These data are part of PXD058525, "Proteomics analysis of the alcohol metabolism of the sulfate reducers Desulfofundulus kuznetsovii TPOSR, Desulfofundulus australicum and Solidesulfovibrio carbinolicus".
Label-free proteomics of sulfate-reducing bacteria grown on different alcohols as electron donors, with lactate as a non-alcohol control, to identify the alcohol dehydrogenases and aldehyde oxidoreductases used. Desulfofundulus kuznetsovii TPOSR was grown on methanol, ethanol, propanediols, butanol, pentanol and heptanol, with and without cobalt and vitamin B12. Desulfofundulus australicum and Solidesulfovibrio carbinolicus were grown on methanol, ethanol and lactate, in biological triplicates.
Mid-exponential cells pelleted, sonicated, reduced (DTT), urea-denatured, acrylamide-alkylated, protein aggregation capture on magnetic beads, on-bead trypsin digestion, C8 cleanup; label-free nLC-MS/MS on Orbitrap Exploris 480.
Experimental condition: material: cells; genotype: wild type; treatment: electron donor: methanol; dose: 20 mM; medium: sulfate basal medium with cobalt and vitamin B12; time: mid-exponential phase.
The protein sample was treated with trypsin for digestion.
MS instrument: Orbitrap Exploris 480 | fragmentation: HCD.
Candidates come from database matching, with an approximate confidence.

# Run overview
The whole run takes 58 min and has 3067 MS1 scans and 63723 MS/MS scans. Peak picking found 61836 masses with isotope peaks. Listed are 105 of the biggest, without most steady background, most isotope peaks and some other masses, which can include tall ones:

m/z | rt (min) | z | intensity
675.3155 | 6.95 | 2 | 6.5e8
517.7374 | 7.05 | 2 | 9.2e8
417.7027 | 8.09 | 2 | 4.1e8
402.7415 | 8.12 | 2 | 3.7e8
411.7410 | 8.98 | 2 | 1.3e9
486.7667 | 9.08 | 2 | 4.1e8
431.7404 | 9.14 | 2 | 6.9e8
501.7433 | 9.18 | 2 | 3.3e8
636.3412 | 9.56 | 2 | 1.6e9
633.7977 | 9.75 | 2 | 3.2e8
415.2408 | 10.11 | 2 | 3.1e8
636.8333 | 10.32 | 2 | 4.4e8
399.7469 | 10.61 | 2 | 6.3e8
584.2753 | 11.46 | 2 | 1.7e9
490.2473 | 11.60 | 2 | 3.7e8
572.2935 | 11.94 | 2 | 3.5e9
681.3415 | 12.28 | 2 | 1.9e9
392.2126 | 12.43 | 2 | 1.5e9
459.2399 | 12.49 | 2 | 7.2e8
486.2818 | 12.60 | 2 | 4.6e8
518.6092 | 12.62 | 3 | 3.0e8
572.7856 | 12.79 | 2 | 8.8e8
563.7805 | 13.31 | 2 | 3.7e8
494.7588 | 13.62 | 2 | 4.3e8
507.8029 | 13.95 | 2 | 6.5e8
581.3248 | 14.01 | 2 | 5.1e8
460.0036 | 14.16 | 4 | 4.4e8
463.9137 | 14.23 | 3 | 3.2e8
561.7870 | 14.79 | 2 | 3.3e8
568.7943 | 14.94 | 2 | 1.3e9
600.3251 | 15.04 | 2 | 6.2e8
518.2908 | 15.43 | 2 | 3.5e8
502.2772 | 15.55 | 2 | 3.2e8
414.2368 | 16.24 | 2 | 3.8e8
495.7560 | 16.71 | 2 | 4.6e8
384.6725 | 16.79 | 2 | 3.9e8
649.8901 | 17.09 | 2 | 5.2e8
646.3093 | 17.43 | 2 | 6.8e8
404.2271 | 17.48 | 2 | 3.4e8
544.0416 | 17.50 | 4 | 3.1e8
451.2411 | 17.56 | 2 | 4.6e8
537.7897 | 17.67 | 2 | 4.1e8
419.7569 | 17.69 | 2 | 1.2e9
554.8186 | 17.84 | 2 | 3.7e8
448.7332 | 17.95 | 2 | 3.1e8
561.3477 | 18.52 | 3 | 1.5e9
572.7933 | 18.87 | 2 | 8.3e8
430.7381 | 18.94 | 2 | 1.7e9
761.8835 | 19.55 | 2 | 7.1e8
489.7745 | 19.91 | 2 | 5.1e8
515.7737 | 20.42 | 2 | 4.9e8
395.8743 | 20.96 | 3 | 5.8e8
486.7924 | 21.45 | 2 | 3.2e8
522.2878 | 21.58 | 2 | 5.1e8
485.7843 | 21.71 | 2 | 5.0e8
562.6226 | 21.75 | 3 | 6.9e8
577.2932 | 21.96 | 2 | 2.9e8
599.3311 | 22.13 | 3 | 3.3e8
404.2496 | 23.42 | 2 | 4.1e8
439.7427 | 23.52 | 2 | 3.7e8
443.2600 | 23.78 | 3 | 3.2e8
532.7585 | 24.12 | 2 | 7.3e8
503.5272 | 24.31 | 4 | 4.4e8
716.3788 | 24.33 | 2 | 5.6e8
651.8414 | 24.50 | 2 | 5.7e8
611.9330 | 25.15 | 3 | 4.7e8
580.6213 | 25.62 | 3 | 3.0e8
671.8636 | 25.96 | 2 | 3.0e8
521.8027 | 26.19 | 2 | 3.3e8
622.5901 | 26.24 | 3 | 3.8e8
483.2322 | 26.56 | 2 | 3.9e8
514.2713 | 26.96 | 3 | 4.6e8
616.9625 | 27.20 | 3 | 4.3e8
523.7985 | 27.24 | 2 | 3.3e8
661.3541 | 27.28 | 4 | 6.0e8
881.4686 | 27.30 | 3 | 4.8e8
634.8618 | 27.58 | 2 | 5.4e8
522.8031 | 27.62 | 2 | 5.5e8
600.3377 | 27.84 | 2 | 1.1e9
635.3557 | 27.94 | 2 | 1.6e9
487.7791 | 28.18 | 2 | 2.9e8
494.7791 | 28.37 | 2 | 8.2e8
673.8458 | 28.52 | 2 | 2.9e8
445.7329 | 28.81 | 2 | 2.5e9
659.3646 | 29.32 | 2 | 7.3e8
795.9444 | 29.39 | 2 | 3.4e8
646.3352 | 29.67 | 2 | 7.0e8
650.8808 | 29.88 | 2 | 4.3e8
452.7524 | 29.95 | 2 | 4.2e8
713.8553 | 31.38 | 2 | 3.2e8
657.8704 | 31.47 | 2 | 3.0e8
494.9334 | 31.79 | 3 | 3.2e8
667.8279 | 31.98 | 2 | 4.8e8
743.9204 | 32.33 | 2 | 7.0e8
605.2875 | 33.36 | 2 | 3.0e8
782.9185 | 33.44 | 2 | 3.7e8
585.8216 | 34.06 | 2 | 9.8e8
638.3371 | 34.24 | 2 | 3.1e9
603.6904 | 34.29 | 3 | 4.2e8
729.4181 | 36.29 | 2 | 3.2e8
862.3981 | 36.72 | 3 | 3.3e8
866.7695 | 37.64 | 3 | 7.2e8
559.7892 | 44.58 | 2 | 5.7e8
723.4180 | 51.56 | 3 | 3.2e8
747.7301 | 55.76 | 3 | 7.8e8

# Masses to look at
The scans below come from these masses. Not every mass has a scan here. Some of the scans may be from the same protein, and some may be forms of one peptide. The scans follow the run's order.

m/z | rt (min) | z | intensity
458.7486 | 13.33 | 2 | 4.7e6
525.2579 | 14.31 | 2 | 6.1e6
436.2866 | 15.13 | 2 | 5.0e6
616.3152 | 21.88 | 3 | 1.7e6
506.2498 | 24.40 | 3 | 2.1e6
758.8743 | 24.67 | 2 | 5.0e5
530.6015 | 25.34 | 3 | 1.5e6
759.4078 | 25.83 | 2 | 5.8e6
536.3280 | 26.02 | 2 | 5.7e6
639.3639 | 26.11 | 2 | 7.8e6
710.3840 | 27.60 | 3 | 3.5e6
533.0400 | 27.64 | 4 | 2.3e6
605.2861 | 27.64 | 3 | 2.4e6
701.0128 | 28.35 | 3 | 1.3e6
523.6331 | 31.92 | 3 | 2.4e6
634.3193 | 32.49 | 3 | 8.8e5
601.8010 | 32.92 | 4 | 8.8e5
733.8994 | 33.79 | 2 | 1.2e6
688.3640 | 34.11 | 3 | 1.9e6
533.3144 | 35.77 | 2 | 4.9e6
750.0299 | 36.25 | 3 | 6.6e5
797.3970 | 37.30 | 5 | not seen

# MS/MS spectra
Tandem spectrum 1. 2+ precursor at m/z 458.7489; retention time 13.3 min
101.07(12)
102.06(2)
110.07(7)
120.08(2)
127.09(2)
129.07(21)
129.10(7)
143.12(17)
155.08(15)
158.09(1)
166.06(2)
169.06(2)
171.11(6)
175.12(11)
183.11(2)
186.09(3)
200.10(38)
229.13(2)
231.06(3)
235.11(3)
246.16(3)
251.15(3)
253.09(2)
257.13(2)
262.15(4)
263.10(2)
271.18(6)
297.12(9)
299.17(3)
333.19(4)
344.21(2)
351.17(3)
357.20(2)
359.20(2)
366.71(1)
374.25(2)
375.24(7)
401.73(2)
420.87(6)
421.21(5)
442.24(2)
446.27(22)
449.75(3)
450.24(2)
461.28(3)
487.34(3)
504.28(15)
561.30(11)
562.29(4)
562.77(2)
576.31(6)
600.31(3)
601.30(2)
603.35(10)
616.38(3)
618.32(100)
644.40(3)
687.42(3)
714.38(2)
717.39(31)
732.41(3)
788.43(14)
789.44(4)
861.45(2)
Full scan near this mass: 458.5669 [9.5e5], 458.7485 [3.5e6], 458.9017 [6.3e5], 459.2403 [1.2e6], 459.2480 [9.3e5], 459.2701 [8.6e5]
Likeliest peptide: GAAVGDSLAR
Posterior probability: 99%
From: Arginine--tRNA ligase (argS, A0A4P6HNX3, Solidesulfovibrio carbinolicus)
Peak identities: a2 (101.07) | b2 (129.07) | internal-AV-CO (143.12) | y1-NH3 (158.09) | internal-AV (171.11) | y1 (175.12) | b3 (200.10) | y2-NH3 (229.13) | y2 (246.16) | a4 (271.18) | b4 (299.17) | y7++ (359.20) | y4 (446.27) | precursor-H2O++ (449.75) | precursor-NH3++ (450.24) | y5 (561.30) | y6-H2O (600.31) | y6-NH3 (601.30) | y6 (618.32) | y7 (717.39) | y8 (788.43)

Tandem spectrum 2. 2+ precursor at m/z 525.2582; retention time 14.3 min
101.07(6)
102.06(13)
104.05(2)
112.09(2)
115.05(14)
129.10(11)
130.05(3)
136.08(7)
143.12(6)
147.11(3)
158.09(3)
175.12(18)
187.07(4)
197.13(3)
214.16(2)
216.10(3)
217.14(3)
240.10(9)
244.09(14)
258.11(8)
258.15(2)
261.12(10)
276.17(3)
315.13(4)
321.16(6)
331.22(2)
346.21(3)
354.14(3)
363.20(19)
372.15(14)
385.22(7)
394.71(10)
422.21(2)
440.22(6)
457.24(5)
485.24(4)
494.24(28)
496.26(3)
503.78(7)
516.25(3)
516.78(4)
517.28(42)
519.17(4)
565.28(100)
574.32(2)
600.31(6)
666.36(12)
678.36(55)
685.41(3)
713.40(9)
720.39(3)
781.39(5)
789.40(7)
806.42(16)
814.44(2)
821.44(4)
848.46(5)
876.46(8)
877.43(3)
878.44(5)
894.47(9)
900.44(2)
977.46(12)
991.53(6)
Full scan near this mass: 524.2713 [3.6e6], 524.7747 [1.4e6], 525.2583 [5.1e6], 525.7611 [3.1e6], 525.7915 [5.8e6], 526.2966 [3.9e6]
Likeliest peptide: GGEQIAMSTR
Posterior probability: 99%
From: Arginine--tRNA ligase (argS, A0A4P6HNX3, Solidesulfovibrio carbinolicus)
Peak identities: imm(Q) (101.07) | imm(E) (102.06) | imm(M) (104.05) | imm(R-NH3) (112.09) | b2 (115.05) | y1-NH3 (158.09) | y1 (175.12) | internal-GE (187.07) | a3 (216.10) | internal-EQ-H2O (240.10) | b3 (244.09) | internal-EQ (258.11) | y2 (276.17) | internal-GEQ (315.13) | b4-H2O (354.14) | y3 (363.20) | b4 (372.15) | y7-H2O++ (394.71) | a5 (457.24) | b5 (485.24) | y4 (494.24) | precursor-H2O++ (516.25) | y5 (565.28) | y6 (678.36) | y7-NH3 (789.40) | y7 (806.42)

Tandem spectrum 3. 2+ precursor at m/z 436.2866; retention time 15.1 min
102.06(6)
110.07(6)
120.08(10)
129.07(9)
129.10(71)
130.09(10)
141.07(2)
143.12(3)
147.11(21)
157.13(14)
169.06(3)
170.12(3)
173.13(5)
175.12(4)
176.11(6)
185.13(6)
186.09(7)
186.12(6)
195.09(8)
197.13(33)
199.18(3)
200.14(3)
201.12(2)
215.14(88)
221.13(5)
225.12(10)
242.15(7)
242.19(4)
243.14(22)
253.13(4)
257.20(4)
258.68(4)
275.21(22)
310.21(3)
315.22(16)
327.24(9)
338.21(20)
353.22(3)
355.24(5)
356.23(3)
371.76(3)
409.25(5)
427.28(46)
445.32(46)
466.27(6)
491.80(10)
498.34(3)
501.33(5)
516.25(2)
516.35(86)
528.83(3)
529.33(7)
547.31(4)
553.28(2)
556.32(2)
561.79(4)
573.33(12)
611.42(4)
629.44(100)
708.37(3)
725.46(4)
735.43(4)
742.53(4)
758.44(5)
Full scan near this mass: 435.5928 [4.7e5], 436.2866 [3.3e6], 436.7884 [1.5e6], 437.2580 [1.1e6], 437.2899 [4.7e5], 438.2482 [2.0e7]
Likeliest peptide: EILAGIKK
Posterior probability: 90%
From: Arginine--tRNA ligase (argS, A0A4P6HNX3, Solidesulfovibrio carbinolicus)
Peak identities: a1 (102.06) | internal-AG (129.07) | y1-H2O (129.10) | y1-NH3 (130.09) | y1 (147.11) | internal-LA-CO (157.13) | internal-LA (185.13) | a2 (215.14) | b2-H2O (225.12) | internal-LAG (242.15) | internal-IK (242.19) | b2 (243.14) | y2-H2O (257.20) | y5++ (258.68) | y2 (275.21) | y6++ (315.22) | b3-H2O (338.21) | internal-ILAG (355.24) | y7++ (371.76) | b4-H2O (409.25) | precursor-H2O++ (427.28) | y4 (445.32) | b5-H2O (466.27) | y5 (516.35) | y6 (629.44) | b7 (725.46) | y7 (742.53)

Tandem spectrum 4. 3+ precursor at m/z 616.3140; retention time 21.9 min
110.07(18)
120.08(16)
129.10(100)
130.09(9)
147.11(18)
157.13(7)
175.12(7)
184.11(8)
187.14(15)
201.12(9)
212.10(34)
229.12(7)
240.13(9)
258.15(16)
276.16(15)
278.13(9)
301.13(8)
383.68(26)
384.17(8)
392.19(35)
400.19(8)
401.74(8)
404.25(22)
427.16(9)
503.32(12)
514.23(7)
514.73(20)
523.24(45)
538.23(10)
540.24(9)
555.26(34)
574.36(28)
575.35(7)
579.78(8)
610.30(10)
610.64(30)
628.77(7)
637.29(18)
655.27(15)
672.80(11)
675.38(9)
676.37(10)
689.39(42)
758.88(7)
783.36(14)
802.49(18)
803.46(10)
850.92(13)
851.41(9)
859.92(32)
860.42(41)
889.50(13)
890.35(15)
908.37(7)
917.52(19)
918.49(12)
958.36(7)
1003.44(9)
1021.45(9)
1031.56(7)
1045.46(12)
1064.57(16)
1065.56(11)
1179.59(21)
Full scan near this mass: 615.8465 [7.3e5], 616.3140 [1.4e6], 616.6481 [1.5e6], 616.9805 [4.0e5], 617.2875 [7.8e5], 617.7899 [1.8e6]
Likeliest peptide: KSDSHLDFDLDAVKEK
Posterior probability: 99%
From: Arginine--tRNA ligase (argS, A0A4P6HNX3, Solidesulfovibrio carbinolicus)
Peak identities: imm(H) (110.07) | imm(F) (120.08) | y1-H2O (129.10) | y1-NH3 (130.09) | y1 (147.11) | internal-LD-CO (201.12) | internal-LD (229.12) | y2-H2O (258.15) | y2 (276.16) | b5++ (278.13) | b7-NH3++ (383.68) | b7++ (392.19) | y7++ (401.74) | y3 (404.25) | internal-SDSH (427.16) | y4 (503.32) | b9-H2O++ (514.23) | b9-NH3++ (514.73) | b9++ (523.24) | b5-NH3 (538.23) | b5 (555.26) | y5 (574.36) | b10++ (579.78) | precursor-H2O+++ (610.30) | precursor-NH3+++ (610.64) | b11-NH3++ (628.77) | b11++ (637.29) | b12++ (672.80) | y6 (689.39) | y13++ (758.88) | b7 (783.36) | b15++ (850.92) | y15-NH3++ (851.41) | y15++ (859.92) | y15++ isotope (860.42) | b9 (1045.46) | y9 (1064.57) | y10 (1179.59)

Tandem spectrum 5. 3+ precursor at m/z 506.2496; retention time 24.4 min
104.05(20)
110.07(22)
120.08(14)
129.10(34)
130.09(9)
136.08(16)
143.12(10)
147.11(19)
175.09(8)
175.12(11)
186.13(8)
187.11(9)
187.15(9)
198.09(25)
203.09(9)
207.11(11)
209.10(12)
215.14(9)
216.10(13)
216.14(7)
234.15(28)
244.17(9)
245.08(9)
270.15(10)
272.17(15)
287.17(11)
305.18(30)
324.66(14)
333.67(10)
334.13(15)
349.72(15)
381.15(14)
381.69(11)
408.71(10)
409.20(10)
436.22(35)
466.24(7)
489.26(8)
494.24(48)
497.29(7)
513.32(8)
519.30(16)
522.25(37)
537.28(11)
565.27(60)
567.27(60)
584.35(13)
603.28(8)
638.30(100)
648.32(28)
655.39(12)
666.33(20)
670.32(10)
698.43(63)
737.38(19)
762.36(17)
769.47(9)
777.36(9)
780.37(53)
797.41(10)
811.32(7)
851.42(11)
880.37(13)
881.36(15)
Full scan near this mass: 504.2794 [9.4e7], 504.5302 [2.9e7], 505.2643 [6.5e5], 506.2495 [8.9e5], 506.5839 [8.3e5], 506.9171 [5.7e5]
Likeliest peptide: AHGDLATNVAMMASK
Posterior probability: 99%
From: Arginine--tRNA ligase (argS, A0A4P6HNX3, Solidesulfovibrio carbinolicus)
Peak identities: imm(M) (104.05) | imm(H) (110.07) | y1-H2O (129.10) | y1-NH3 (130.09) | y1 (147.11) | internal-AM-CO (175.09) | internal-TN-H2O (198.09) | internal-AM (203.09) | b2 (209.10) | internal-TN (216.10) | y2-H2O (216.14) | y2 (234.15) | y3-H2O (287.17) | y3 (305.18) | b7-H2O++ (324.66) | b7++ (333.67) | internal-AMM (334.13) | b4 (381.15) | b8-H2O++ (381.69) | y4 (436.22) | b5 (494.24) | a6 (537.28) | b6 (565.27) | y5 (567.27) | y6 (638.30) | b7-H2O (648.32) | b7 (666.33) | y7 (737.38) | b8-H2O (762.36) | b8 (780.37) | y8 (851.42)

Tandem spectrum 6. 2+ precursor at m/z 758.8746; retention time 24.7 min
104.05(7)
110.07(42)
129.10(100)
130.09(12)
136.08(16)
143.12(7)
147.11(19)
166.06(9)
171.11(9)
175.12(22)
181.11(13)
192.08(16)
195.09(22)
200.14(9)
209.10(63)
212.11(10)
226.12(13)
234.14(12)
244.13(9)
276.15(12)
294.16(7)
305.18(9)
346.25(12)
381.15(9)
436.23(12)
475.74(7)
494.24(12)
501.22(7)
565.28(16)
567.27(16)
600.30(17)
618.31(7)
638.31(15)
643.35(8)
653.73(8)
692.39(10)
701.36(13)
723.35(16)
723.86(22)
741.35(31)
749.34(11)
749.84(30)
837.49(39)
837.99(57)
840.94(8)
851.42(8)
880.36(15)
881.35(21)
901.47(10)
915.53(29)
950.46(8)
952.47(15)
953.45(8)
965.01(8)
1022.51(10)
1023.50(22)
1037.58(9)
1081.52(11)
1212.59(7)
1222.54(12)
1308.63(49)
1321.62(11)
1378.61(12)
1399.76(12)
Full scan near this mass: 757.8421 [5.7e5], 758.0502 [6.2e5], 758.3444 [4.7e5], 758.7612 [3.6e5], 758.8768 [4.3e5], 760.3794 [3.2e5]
Same neutral mass as scan 5, in a different charge state and at about the same time. Recurring here: that scan's b6, y1, y2, y3, y4, y5, y6 and y8.
Likeliest peptide: AHGDLATNVAMMASK
Posterior probability: 99%
From: Arginine--tRNA ligase (argS, A0A4P6HNX3, Solidesulfovibrio carbinolicus)
Peak identities: imm(M) (104.05) | imm(H) (110.07) | y1-H2O (129.10) | y1-NH3 (130.09) | y1 (147.11) | a2 (181.11) | b2 (209.10) | y2 (234.14) | y3 (305.18) | b4 (381.15) | y4 (436.23) | b10++ (475.74) | b5 (494.24) | b6 (565.28) | y5 (567.27) | y6 (638.31) | y14++ (723.35) | y14++ isotope (723.86) | y8 (851.42) | b10 (950.46) | y9 (952.47) | y10 (1023.50) | b11 (1081.52) | y13 (1308.63)

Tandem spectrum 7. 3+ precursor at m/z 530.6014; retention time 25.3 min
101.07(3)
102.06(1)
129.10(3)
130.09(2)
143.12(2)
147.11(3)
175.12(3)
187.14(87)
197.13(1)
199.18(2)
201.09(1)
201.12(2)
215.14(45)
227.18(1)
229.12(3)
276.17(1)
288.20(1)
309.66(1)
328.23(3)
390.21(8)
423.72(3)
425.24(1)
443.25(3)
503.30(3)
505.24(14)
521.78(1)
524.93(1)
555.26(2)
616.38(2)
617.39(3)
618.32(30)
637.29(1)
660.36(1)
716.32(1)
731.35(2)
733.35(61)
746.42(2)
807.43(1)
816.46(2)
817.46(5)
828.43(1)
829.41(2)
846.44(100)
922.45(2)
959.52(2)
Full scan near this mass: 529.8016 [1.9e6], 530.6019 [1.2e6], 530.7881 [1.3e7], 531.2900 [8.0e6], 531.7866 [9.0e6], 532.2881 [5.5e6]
Relative to scan 4, the neutral mass is about 257.14 Da lighter. The peaks in common include scan 4's b5, b11++ and y1. Shifted by that mass, divided by the ion's charge: scan 4's y9 to 807.43 (y7 here), y10 to 922.45 (y8 here), y15++ to 731.35 (y13++ here).
Likeliest peptide: KSDSHLDFDLDAVK
Posterior probability: 90%
From: Arginine--tRNA ligase (argS, A0A4P6HNX3, Solidesulfovibrio carbinolicus)
Peak identities: y1-H2O (129.10) | y1-NH3 (130.09) | y1 (147.11) | b4-NH3++ (201.09) | precursor-NH3+++ (524.93) | b5 (555.26) | b11++ (637.29) | y6 (660.36) | y13++ (731.35) | y7 (807.43) | y8 (922.45)
Probable second peptide in the scan: TLLDIDNTR, charge 2, m/z 530.79; its peaks: y1 (175.12) | b2 (215.14) | y2 (276.17) | b3 (328.23) | y3 (390.21) | b4 (443.25) | y4 (505.24) | y5 (618.32) | y6 (733.35) | y7 (846.44) | y8 (959.52)

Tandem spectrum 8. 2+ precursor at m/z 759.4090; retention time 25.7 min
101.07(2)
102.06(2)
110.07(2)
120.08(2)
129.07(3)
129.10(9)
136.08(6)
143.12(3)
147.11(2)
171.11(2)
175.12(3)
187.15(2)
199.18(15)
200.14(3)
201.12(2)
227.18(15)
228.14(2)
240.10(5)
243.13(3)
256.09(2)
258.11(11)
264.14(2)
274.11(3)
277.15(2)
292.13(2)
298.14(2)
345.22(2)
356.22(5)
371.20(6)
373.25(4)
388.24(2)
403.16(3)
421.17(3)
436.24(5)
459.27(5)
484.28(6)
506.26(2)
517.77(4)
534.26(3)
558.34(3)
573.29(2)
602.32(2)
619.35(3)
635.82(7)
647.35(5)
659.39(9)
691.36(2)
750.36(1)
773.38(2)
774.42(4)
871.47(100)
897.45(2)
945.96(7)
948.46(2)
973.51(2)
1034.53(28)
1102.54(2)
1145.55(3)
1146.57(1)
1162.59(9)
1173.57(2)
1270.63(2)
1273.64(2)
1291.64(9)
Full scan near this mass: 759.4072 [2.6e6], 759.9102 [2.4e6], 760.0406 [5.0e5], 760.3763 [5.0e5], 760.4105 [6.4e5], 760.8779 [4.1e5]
Likeliest peptide: LLEQYPDTVAAAAR
Posterior probability: 99%
From: Arginine--tRNA ligase (argS, A0A4P6HNX3, Solidesulfovibrio carbinolicus)
Peak identities: imm(Q) (101.07) | imm(E) (102.06) | imm(Y) (136.08) | internal-VA-CO (143.12) | internal-VA (171.11) | y1 (175.12) | a2 (199.18) | internal-TV (201.12) | b2 (227.18) | internal-EQ-H2O (240.10) | internal-LE (243.13) | internal-EQ (258.11) | internal-QY-CO (264.14) | internal-QY (292.13) | b3 (356.22) | internal-LEQ (371.20) | y4 (388.24) | internal-EQY-H2O (403.16) | internal-EQY (421.17) | y9++ (436.24) | y5 (459.27) | b4 (484.28) | y10++ (517.77) | internal-LEQY (534.26) | y6 (558.34) | y11-NH3++ (573.29) | a5 (619.35) | b5 (647.35) | y7 (659.39) | y8 (774.42) | y9 (871.47) | y10 (1034.53) | y11-NH3 (1145.55) | y11 (1162.59) | y12-H2O (1273.64) | y12 (1291.64)

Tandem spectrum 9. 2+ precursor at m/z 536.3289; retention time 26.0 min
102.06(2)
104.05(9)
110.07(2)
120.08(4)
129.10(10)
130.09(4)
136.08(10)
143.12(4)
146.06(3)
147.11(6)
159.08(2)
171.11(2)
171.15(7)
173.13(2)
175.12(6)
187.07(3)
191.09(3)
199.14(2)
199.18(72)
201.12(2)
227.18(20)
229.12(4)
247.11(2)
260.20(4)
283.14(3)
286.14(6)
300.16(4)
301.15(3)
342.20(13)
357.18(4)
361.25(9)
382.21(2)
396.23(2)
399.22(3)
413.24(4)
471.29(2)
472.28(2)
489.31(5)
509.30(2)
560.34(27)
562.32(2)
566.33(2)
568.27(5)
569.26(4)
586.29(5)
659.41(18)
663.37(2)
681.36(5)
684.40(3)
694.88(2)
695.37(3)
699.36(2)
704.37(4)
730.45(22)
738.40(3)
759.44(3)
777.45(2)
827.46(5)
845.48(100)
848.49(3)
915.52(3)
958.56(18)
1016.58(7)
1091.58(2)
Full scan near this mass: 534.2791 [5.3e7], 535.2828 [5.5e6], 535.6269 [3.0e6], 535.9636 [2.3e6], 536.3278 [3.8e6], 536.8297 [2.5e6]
Likeliest peptide: LLDAVAQTIK
Posterior probability: 99%
From: Arginine--tRNA ligase (argS, A0A4P6HNX3, Solidesulfovibrio carbinolicus)
Peak identities: y1-H2O (129.10) | y1-NH3 (130.09) | internal-AV-CO (143.12) | y1 (147.11) | internal-DA-CO (159.08) | internal-AV (171.11) | internal-DA (187.07) | a2 (199.18) | internal-LD-CO (201.12) | b2 (227.18) | internal-LD (229.12) | y2 (260.20) | internal-AQT-H2O (283.14) | internal-DAV (286.14) | internal-LDA (300.16) | internal-AQT (301.15) | b3 (342.20) | internal-DAVA (357.18) | y3 (361.25) | internal-LDAV (399.22) | b4 (413.24) | y4-H2O (471.29) | y4-NH3 (472.28) | y4 (489.31) | y5 (560.34) | y6 (659.41) | y7 (730.45) | y8-H2O (827.46) | y8 (845.48) | y9 (958.56)

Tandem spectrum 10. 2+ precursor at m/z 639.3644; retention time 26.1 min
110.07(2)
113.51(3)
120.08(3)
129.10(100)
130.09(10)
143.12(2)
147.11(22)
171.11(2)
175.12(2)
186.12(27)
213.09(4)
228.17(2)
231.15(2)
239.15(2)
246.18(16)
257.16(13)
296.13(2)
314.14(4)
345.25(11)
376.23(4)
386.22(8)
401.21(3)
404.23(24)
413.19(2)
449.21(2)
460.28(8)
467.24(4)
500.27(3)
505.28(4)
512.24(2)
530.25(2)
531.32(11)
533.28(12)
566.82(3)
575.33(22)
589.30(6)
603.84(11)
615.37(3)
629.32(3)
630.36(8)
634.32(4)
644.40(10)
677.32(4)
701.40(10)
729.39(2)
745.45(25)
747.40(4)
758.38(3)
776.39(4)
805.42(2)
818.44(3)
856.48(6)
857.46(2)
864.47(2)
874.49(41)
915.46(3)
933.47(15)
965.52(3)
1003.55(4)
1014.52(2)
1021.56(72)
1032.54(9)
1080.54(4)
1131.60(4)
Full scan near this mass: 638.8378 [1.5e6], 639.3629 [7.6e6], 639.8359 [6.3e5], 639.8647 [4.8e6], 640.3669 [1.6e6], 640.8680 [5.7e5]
Likeliest peptide: AGKFETLADVVK
Posterior probability: 99%
From: Arginine--tRNA ligase (argS, A0A4P6HNX3, Solidesulfovibrio carbinolicus)
Peak identities: imm(F) (120.08) | y1-H2O (129.10) | y1-NH3 (130.09) | y1 (147.11) | internal-GK (186.12) | y2-H2O (228.17) | b3-H2O (239.15) | y2 (246.18) | b3 (257.16) | y3 (345.25) | a4 (376.23) | b4-H2O (386.22) | internal-TLAD (401.21) | b4 (404.23) | y4 (460.28) | b9++ (467.24) | y5 (531.32) | b5 (533.28) | y10-NH3++ (566.82) | y10++ (575.33) | y11++ (603.84) | precursor-H2O++ (630.36) | b6 (634.32) | y6 (644.40) | b7-H2O (729.39) | y7 (745.45) | b7 (747.40) | b8 (818.44) | y8-H2O (856.48) | y8-NH3 (857.46) | y8 (874.49) | b9-H2O (915.46) | b9 (933.47) | y9-H2O (1003.55) | b10-H2O (1014.52) | y9 (1021.56) | b10 (1032.54) | b11 (1131.60)
Probable second peptide in the scan: VPDTYPVGAMVK, charge 2, m/z 638.84; its peaks: y5 (505.28) | y7 (701.40) | y8 (864.47) | y9 (965.52) | y10 (1080.54)

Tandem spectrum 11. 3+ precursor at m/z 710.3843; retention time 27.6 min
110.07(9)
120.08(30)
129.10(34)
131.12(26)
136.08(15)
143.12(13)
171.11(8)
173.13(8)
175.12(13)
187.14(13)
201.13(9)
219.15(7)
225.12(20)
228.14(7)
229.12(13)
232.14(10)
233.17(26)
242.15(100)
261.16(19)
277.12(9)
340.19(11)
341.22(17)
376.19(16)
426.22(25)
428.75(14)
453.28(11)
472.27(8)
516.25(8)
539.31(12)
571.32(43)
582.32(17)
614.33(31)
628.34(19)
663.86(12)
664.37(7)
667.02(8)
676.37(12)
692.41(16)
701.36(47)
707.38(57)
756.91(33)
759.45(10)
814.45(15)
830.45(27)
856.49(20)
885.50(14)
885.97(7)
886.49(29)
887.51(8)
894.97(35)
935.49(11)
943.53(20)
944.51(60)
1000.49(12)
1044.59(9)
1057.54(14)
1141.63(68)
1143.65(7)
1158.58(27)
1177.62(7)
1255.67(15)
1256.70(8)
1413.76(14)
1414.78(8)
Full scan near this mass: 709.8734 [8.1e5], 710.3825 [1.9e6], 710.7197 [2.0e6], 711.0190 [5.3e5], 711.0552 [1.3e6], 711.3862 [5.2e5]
Likeliest peptide: IQVEFVSANPTGPLHIGHGR
Posterior probability: 99%
From: Arginine--tRNA ligase (argS, A0A4P6HNX3, Solidesulfovibrio carbinolicus)
Peak identities: imm(H) (110.07) | imm(F) (120.08) | internal-IG-CO (143.12) | internal-IG (171.11) | y1 (175.12) | internal-VE-CO (201.13) | b2-NH3 (225.12) | internal-QV (228.14) | internal-VE (229.12) | y2 (232.14) | b2 (242.15) | internal-EF (277.12) | b3 (341.22) | internal-VEF (376.19) | y4 (426.22) | y9++ (472.27) | y5 (539.31) | y11++ (571.32) | y12++ (628.34) | y13++ (663.86) | y6 (676.37) | y14++ (707.38) | y15++ (756.91) | y16++ (830.45) | y17-H2O++ (885.97) | y17++ (894.97) | y18-H2O++ (935.49) | y9 (943.53) | y18++ (944.51) | y10 (1044.59) | y11 (1141.63) | y12 (1255.67) | y14 (1413.76)

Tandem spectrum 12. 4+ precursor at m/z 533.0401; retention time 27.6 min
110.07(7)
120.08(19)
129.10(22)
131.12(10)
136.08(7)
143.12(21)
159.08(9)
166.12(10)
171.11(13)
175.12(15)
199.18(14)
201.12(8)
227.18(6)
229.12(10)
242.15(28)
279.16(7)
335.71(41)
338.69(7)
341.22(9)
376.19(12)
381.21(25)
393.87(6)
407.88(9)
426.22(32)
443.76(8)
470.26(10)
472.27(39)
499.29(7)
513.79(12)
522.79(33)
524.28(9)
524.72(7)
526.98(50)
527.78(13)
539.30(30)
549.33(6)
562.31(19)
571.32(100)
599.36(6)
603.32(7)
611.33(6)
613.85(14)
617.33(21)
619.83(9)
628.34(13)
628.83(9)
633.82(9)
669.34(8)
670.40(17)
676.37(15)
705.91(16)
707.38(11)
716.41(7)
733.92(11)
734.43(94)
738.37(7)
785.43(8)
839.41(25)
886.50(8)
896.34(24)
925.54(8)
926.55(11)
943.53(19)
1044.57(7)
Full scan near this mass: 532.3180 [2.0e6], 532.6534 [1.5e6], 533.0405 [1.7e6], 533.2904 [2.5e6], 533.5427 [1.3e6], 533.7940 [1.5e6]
The same neutral mass as scan 11, at another charge and at about the same time. Recurring here: that scan's y5, y6, y9, y9++, y10, y11++, y12++ and y14++.
Likeliest peptide: IQVEFVSANPTGPLHIGHGR
Posterior probability: 99%
From: Arginine--tRNA ligase (argS, A0A4P6HNX3, Solidesulfovibrio carbinolicus)
Peak identities: imm(H) (110.07) | imm(F) (120.08) | internal-IG-CO (143.12) | internal-SA (159.08) | internal-IG (171.11) | y1 (175.12) | internal-VE-CO (201.12) | internal-VE (229.12) | b2 (242.15) | y6++ (338.69) | b3 (341.22) | internal-VEF (376.19) | y11+++ (381.21) | y4 (426.22) | y8++ (443.76) | b4 (470.26) | y9++ (472.27) | y10-H2O++ (513.79) | y10++ (522.79) | y5 (539.30) | y11-H2O++ (562.31) | y11++ (571.32) | b5 (617.33) | y12-NH3++ (619.83) | y12++ (628.34) | y6 (676.37) | y14++ (707.38) | b6 (716.41) | b7-H2O (785.43) | y8 (886.50) | y9 (943.53) | y10 (1044.57)

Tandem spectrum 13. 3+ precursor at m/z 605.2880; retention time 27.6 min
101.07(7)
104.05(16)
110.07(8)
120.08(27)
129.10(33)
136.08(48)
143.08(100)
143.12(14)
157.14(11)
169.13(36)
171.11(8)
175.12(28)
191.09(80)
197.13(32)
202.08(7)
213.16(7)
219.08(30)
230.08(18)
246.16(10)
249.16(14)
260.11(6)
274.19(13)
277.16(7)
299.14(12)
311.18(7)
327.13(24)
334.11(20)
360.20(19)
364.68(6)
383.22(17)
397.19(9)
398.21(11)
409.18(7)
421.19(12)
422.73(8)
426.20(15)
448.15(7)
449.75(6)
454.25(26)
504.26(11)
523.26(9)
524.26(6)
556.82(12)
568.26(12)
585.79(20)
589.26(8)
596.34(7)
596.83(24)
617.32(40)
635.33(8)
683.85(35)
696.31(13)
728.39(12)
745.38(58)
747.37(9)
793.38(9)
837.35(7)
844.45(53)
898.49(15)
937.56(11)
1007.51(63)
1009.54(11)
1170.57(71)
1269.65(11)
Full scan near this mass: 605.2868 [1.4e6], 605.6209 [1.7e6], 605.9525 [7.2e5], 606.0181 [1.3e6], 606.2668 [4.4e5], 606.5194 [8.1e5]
Likeliest peptide: SMDNPVYYVQYAHAR
Posterior probability: 99%
From: Arginine--tRNA ligase (argS, A0A4P6HNX3, Solidesulfovibrio carbinolicus)
Peak identities: imm(Q) (101.07) | imm(M) (104.05) | imm(H) (110.07) | imm(Y) (136.08) | internal-PV-CO (169.13) | y1 (175.12) | a2 (191.09) | internal-PV (197.13) | internal-DN-CO (202.08) | b2 (219.08) | internal-DN (230.08) | y2 (246.16) | internal-YY-CO (299.14) | internal-NPV (311.18) | internal-YY (327.13) | b3 (334.11) | internal-PVY (360.20) | y6-NH3++ (364.68) | y3 (383.22) | y7++ (422.73) | internal-VYY (426.20) | b4 (448.15) | y4 (454.25) | y8++ (504.26) | internal-PVYY (523.26) | y9++ (585.79) | y5 (617.32) | y10++ (635.33) | y11++ (683.85) | y6 (745.38) | y7 (844.45) | y8 (1007.51) | y9 (1170.57) | y10 (1269.65)

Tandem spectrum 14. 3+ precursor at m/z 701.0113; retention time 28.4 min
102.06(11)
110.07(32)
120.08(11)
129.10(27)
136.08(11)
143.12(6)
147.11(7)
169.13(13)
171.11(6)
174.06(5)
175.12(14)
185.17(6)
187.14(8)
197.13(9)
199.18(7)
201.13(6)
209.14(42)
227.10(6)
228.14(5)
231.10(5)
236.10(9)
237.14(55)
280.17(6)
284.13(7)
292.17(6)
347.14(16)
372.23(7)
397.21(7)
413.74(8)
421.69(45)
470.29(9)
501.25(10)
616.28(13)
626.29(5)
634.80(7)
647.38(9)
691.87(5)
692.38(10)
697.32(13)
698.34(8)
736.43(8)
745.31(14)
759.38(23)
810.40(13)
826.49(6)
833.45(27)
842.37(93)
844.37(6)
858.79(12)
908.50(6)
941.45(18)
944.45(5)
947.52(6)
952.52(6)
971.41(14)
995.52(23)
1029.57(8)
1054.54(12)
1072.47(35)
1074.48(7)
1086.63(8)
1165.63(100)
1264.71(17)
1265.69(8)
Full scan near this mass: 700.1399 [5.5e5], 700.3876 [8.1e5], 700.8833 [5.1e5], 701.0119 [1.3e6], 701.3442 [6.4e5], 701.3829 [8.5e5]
Likeliest peptide: YKELLGEPVTEPEDYYR
Posterior probability: 99%
From: Arginine--tRNA ligase (argS, A0A4P6HNX3, Solidesulfovibrio carbinolicus)
Peak identities: imm(E) (102.06) | imm(Y) (136.08) | y1 (175.12) | internal-GEP (284.13) | b2 (292.17) | internal-LGEP (397.21) | y6++ (421.69) | y3 (501.25) | y4 (616.28) | y10-NH3++ (626.29) | y10++ (634.80) | b5 (647.38) | y5 (745.31) | b7 (833.45) | y6 (842.37) | y7 (971.41) | b9 (1029.57) | y8 (1072.47)

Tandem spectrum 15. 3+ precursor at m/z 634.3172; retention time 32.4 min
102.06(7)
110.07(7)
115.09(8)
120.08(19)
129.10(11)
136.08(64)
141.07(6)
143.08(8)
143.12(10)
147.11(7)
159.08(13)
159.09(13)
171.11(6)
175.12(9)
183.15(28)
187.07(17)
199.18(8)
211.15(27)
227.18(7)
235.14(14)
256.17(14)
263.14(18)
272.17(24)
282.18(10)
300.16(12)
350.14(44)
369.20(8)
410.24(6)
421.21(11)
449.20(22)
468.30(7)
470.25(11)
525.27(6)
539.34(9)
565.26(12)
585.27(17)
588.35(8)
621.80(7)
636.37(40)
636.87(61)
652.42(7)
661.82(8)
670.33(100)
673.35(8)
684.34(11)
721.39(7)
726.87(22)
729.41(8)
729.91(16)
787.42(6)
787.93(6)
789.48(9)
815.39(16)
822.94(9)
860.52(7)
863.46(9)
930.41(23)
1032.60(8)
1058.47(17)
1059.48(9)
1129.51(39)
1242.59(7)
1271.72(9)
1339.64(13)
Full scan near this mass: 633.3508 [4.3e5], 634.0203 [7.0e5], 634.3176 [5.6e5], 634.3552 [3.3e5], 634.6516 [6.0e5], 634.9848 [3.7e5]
Likeliest peptide: GEYVIPLAQDMVDTHGR
Posterior probability: 99%
From: Arginine--tRNA ligase (argS, A0A4P6HNX3, Solidesulfovibrio carbinolicus)
Peak identities: imm(E) (102.06) | imm(H) (110.07) | imm(Y) (136.08) | a2 (159.08) | y1 (175.12) | internal-IP-CO (183.15) | b2 (187.07) | internal-IP (211.15) | internal-YV-CO (235.14) | internal-YV (263.14) | internal-PLA (282.18) | b3 (350.14) | y3 (369.20) | internal-PLAQ (410.24) | a4 (421.21) | b4 (449.20) | y4 (470.25) | internal-PLAQD (525.27) | y10++ (565.26) | y5 (585.27) | y11++ (621.80) | y12-NH3++ (661.82) | y12++ (670.33) | y6 (684.34) | y13++ (726.87) | y7 (815.39) | y8 (930.41) | y9 (1058.47) | y10 (1129.51) | y11 (1242.59) | y12 (1339.64)

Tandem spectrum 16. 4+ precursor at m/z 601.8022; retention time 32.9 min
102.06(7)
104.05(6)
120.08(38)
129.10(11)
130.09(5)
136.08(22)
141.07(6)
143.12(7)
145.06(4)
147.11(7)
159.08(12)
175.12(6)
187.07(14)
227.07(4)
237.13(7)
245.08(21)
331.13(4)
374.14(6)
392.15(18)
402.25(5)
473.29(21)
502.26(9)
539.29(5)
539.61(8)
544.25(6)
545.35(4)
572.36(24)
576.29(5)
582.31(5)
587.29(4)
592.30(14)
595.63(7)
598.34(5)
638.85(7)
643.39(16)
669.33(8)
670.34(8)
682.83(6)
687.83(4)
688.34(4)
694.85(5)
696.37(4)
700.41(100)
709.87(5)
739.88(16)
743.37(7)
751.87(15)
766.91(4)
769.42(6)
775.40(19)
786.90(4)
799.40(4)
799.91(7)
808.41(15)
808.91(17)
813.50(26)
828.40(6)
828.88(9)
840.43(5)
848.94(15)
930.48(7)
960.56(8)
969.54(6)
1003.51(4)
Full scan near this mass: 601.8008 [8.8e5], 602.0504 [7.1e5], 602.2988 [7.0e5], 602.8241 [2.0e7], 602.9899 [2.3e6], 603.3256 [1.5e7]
Likeliest peptide: SGGELTYFASDIAYHADKFRR
Posterior probability: 99%
From: Arginine--tRNA ligase (argS, A0A4P6HNX3, Solidesulfovibrio carbinolicus)
Peak identities: imm(E) (102.06) | imm(F) (120.08) | imm(Y) (136.08) | b2 (145.06) | y1 (175.12) | b4 (331.13) | y9++ (582.31) | y10++ (638.85) | y11++ (696.37) | y12++ (739.88) | y13++ (775.40) | y14-NH3++ (840.43) | y14++ (848.94) | y15++ (930.48)

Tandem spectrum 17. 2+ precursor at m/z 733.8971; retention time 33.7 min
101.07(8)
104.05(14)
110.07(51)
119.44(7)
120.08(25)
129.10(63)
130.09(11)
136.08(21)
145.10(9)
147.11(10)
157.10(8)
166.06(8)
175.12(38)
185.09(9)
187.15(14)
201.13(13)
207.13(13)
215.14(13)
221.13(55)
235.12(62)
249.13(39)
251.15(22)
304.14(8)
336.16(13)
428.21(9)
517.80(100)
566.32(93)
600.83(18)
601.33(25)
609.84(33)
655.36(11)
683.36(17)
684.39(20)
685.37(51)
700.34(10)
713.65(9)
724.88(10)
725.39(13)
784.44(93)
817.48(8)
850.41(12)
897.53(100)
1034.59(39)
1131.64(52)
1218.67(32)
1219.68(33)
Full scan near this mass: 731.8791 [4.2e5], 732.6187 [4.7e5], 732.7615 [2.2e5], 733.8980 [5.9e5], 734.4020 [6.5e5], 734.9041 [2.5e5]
Likeliest peptide: TFSPHLVSFYLR
Posterior probability: 99%
From: Arginine--tRNA ligase (argS, A0A4P6HNX3, Solidesulfovibrio carbinolicus)
Peak identities: imm(H) (110.07) | imm(F) (120.08) | imm(Y) (136.08) | internal-SP-CO (157.10) | y1 (175.12) | internal-SP (185.09) | internal-PH-CO (207.13) | a2 (221.13) | internal-PH (235.12) | b2 (249.13) | internal-HL (251.15) | b3 (336.16) | y8++ (517.80) | y9++ (566.32) | y10-H2O++ (600.83) | y10-H2O++ isotope (601.33) | y10++ (609.84) | a6 (655.36) | b6 (683.36) | y5 (685.37) | precursor-H2O++ (724.88) | precursor-NH3++ (725.39) | y6 (784.44) | y7 (897.53) | y8 (1034.59) | y9 (1131.64) | y10 (1218.67) | y10 isotope (1219.68)

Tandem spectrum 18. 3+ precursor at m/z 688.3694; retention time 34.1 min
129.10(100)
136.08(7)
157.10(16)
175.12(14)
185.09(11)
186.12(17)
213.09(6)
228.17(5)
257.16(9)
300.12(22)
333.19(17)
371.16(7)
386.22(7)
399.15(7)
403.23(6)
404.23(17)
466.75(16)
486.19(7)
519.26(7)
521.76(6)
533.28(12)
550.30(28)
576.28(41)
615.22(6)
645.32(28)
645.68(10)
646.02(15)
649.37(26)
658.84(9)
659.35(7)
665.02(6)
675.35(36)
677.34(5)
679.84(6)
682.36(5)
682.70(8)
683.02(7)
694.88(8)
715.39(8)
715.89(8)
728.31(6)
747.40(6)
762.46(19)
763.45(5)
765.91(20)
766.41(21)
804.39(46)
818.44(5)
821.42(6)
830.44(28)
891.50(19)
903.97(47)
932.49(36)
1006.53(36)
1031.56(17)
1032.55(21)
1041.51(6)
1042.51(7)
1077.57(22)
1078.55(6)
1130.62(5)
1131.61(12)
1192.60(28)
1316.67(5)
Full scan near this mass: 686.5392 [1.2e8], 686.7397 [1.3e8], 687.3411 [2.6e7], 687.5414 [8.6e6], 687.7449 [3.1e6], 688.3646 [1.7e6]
Relative to scan 10, this peptide measures about 785.37 Da heavier. The peaks in common include that scan's b3, b4, b5, b7, b8, b10 and b11. Shifted by that mass: that scan's y1 to 932.49 (y9 here), y2 to 1031.56 (y10 here), y3 to 1130.62 (y11 here), y5 to 1316.67 (y13 here).
Likeliest peptide: AGKFETLADVVKEVGADSAR
Posterior probability: 99%
From: Arginine--tRNA ligase (argS, A0A4P6HNX3, Solidesulfovibrio carbinolicus)
Peak identities: internal-VG-CO (129.10) | internal-VG (157.10) | y1 (175.12) | internal-GK (186.12) | internal-VK (228.17) | b3 (257.16) | y3 (333.19) | b4-H2O (386.22) | b4 (404.23) | y9++ (466.75) | y5 (519.26) | b5 (533.28) | y6 (576.28) | y18+++ (645.68) | y18+++ isotope (646.02) | y13++ (658.84) | y7 (675.35) | precursor-H2O+++ (682.36) | precursor-NH3+++ (682.70) | b13++ (694.88) | y14++ (715.39) | y14++ isotope (715.89) | b7 (747.40) | y15++ (765.91) | y15++ isotope (766.41) | y8 (804.39) | b8 (818.44) | y16-H2O++ (821.42) | y16++ (830.44) | y17++ (903.97) | y9 (932.49) | y10 (1031.56) | b10 (1032.55) | y11 (1130.62) | b11 (1131.61) | y13 (1316.67)
Probable second peptide in the scan: SPDADELVFLDR, charge 2, m/z 688.84; its peaks: b2 (185.09) | b3 (300.12) | b4 (371.16) | y3 (403.23) | b5 (486.19) | y4 (550.30) | y5 (649.37) | b7 (728.31) | y6 (762.46) | y7 (891.50) | y8 (1006.53) | y9 (1077.57) | y10 (1192.60)

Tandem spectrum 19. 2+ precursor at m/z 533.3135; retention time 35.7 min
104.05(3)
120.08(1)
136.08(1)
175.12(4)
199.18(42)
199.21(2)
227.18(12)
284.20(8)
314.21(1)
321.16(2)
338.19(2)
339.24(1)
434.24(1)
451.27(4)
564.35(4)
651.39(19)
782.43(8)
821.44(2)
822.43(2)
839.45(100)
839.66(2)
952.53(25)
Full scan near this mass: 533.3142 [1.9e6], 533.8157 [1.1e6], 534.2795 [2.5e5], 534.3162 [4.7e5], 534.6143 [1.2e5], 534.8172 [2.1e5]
Likeliest peptide: ILGMSILYR
Posterior probability: 99%
From: Arginine--tRNA ligase (argS, A0A4P6HNX3, Solidesulfovibrio carbinolicus)
Peak identities: imm(M) (104.05) | imm(Y) (136.08) | y1 (175.12) | a2 (199.18) | b2 (227.18) | b3 (284.20) | internal-SIL (314.21) | y2-NH3 (321.16) | y2 (338.19) | y3-NH3 (434.24) | y3 (451.27) | y4 (564.35) | y5 (651.39) | y6 (782.43) | y7-H2O (821.44) | y7-NH3 (822.43) | y7 (839.45) | y8 (952.53)

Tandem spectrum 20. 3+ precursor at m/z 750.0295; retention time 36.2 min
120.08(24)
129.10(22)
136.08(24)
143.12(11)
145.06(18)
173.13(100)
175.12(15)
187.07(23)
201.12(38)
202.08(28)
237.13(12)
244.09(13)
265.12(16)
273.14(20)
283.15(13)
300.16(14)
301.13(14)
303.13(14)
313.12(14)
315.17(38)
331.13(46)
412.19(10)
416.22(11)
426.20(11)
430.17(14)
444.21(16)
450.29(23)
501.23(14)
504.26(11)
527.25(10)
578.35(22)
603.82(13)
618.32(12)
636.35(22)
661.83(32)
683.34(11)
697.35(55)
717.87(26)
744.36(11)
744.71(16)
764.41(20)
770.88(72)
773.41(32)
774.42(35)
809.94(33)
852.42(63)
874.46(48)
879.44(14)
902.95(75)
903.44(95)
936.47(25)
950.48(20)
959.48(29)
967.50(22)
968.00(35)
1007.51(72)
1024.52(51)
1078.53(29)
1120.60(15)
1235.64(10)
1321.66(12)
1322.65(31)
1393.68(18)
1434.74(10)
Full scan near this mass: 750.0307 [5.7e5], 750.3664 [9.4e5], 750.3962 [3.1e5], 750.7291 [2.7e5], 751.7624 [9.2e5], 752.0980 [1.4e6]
Compared with scan 16, this peptide measures about 156.11 Da lighter. Recurring here: scan 16's b2, b4 and y1. Moved by the same mass, divided by the ion's charge: scan 16's y9++ to 504.26 (y8++ here), y11++ to 618.32 (y10++ here), y12++ to 661.83 (y11++ here), y13++ to 697.35 (y12++ here), y14++ to 770.88 (y13++ here).
Likeliest peptide: SGGELTYFASDIAYHADKFR
Posterior probability: 99%
From: Arginine--tRNA ligase (argS, A0A4P6HNX3, Solidesulfovibrio carbinolicus)
Peak identities: imm(F) (120.08) | imm(Y) (136.08) | b2 (145.06) | y1 (175.12) | internal-GE (187.07) | b3 (202.08) | internal-TY-CO (237.13) | internal-GGE (244.09) | internal-TY (265.12) | internal-YH-CO (273.14) | internal-GEL (300.16) | internal-YH (301.13) | a4 (303.13) | b4-H2O (313.12) | b4 (331.13) | internal-TYF (412.19) | b5-H2O (426.20) | b5 (444.21) | y3 (450.29) | y8++ (504.26) | b6-H2O (527.25) | y10++ (618.32) | y5 (636.35) | y11++ (661.83) | y12++ (697.35) | y13++ (770.88) | y6 (773.41) | y14++ (852.42) | y15++ (902.95) | y15++ isotope (903.44) | y7 (936.47) | y16-H2O++ (950.48) | y16++ (959.48) | y8 (1007.51) | y9 (1120.60) | y11 (1322.65)
Probable second peptide in the scan: TVNWEAIIDKAGADADFKQR, charge 3, m/z 750.06; its peaks: b2 (201.12) | b3 (315.17) | y4 (578.35) | y6 (764.41) | y7 (879.44) | y10 (1078.53) | y12 (1321.66) | y13 (1434.74)

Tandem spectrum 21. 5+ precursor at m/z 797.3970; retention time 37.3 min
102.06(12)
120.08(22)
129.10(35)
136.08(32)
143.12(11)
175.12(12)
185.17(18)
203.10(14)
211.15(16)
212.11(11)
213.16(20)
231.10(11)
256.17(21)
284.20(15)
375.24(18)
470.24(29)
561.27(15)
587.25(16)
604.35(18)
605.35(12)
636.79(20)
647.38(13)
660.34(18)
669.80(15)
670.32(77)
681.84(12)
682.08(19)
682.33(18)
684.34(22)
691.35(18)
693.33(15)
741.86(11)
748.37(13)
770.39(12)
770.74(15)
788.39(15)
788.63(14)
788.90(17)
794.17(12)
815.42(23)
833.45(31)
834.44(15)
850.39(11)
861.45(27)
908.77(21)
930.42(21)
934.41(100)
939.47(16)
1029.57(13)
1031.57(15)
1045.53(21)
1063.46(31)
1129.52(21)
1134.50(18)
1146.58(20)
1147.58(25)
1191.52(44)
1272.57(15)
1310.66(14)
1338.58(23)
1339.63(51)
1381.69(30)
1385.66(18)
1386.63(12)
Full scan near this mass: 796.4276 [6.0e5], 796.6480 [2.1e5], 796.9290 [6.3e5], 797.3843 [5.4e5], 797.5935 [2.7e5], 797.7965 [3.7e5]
Compared with scan 14, this peptide measures about 1881.94 Da heavier. Shared peaks include scan 14's b5, b7, b9 and y1.
Likeliest peptide: YKELLGEPVTEPEDYYRGEYVIPLAQDMVDTHGR
Posterior probability: 90%
From: Arginine--tRNA ligase (argS, A0A4P6HNX3, Solidesulfovibrio carbinolicus)
Peak identities: imm(E) (102.06) | imm(Y) (136.08) | y1 (175.12) | internal-LLG (284.20) | y4 (470.24) | b5 (647.38) | y12++ (670.32) | y6 (684.34) | b7-H2O (815.42) | b7 (833.45) | y23+++ (908.77) | y8 (930.42) | b9 (1029.57) | y10 (1129.52) | y12 (1339.63)

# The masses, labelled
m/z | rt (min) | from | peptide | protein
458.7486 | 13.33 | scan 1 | GAAVGDSLAR | argS
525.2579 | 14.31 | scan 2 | GGEQIAMSTR | argS
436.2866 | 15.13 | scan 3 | EILAGIKK | argS
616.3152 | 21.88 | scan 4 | KSDSHLDFDLDAVKEK | argS
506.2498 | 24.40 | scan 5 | AHGDLATNVAMMASK | argS
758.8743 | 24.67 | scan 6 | AHGDLATNVAMMASK | argS
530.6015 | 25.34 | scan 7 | KSDSHLDFDLDAVK | argS
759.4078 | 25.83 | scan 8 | LLEQYPDTVAAAAR | argS
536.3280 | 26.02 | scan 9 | LLDAVAQTIK | argS
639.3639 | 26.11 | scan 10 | AGKFETLADVVK | argS
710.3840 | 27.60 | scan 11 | IQVEFVSANPTGPLHIGHGR | argS
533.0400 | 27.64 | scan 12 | IQVEFVSANPTGPLHIGHGR | argS
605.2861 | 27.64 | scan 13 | SMDNPVYYVQYAHAR | argS
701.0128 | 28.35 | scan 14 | YKELLGEPVTEPEDYYR | argS
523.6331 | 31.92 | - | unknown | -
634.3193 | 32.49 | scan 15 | GEYVIPLAQDMVDTHGR | argS
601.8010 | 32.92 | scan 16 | SGGELTYFASDIAYHADKFRR | argS
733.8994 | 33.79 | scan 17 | TFSPHLVSFYLR | argS
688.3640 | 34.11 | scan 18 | AGKFETLADVVKEVGADSAR | argS
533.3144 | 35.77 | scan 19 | ILGMSILYR | argS
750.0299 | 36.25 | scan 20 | SGGELTYFASDIAYHADKFR | argS
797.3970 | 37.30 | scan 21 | YKELLGEPVTEPEDYYRGEYVIPLAQDMVDTHGR | argS

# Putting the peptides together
- Scans 1, 2, 3, 4, 5, 6, 7, 8, 9, 10, 11, 12, 13, 14, 15, 16, 17, 18, 19, 20 and 21: 19 peptides of Arginine--tRNA ligase (argS, A0A4P6HNX3, Solidesulfovibrio carbinolicus). These scans cover residues 35-49, 117-146, 170-212, 233-240, 302-322, 370-399, 406-436, 473-498 and 528-537 of its 551 residues.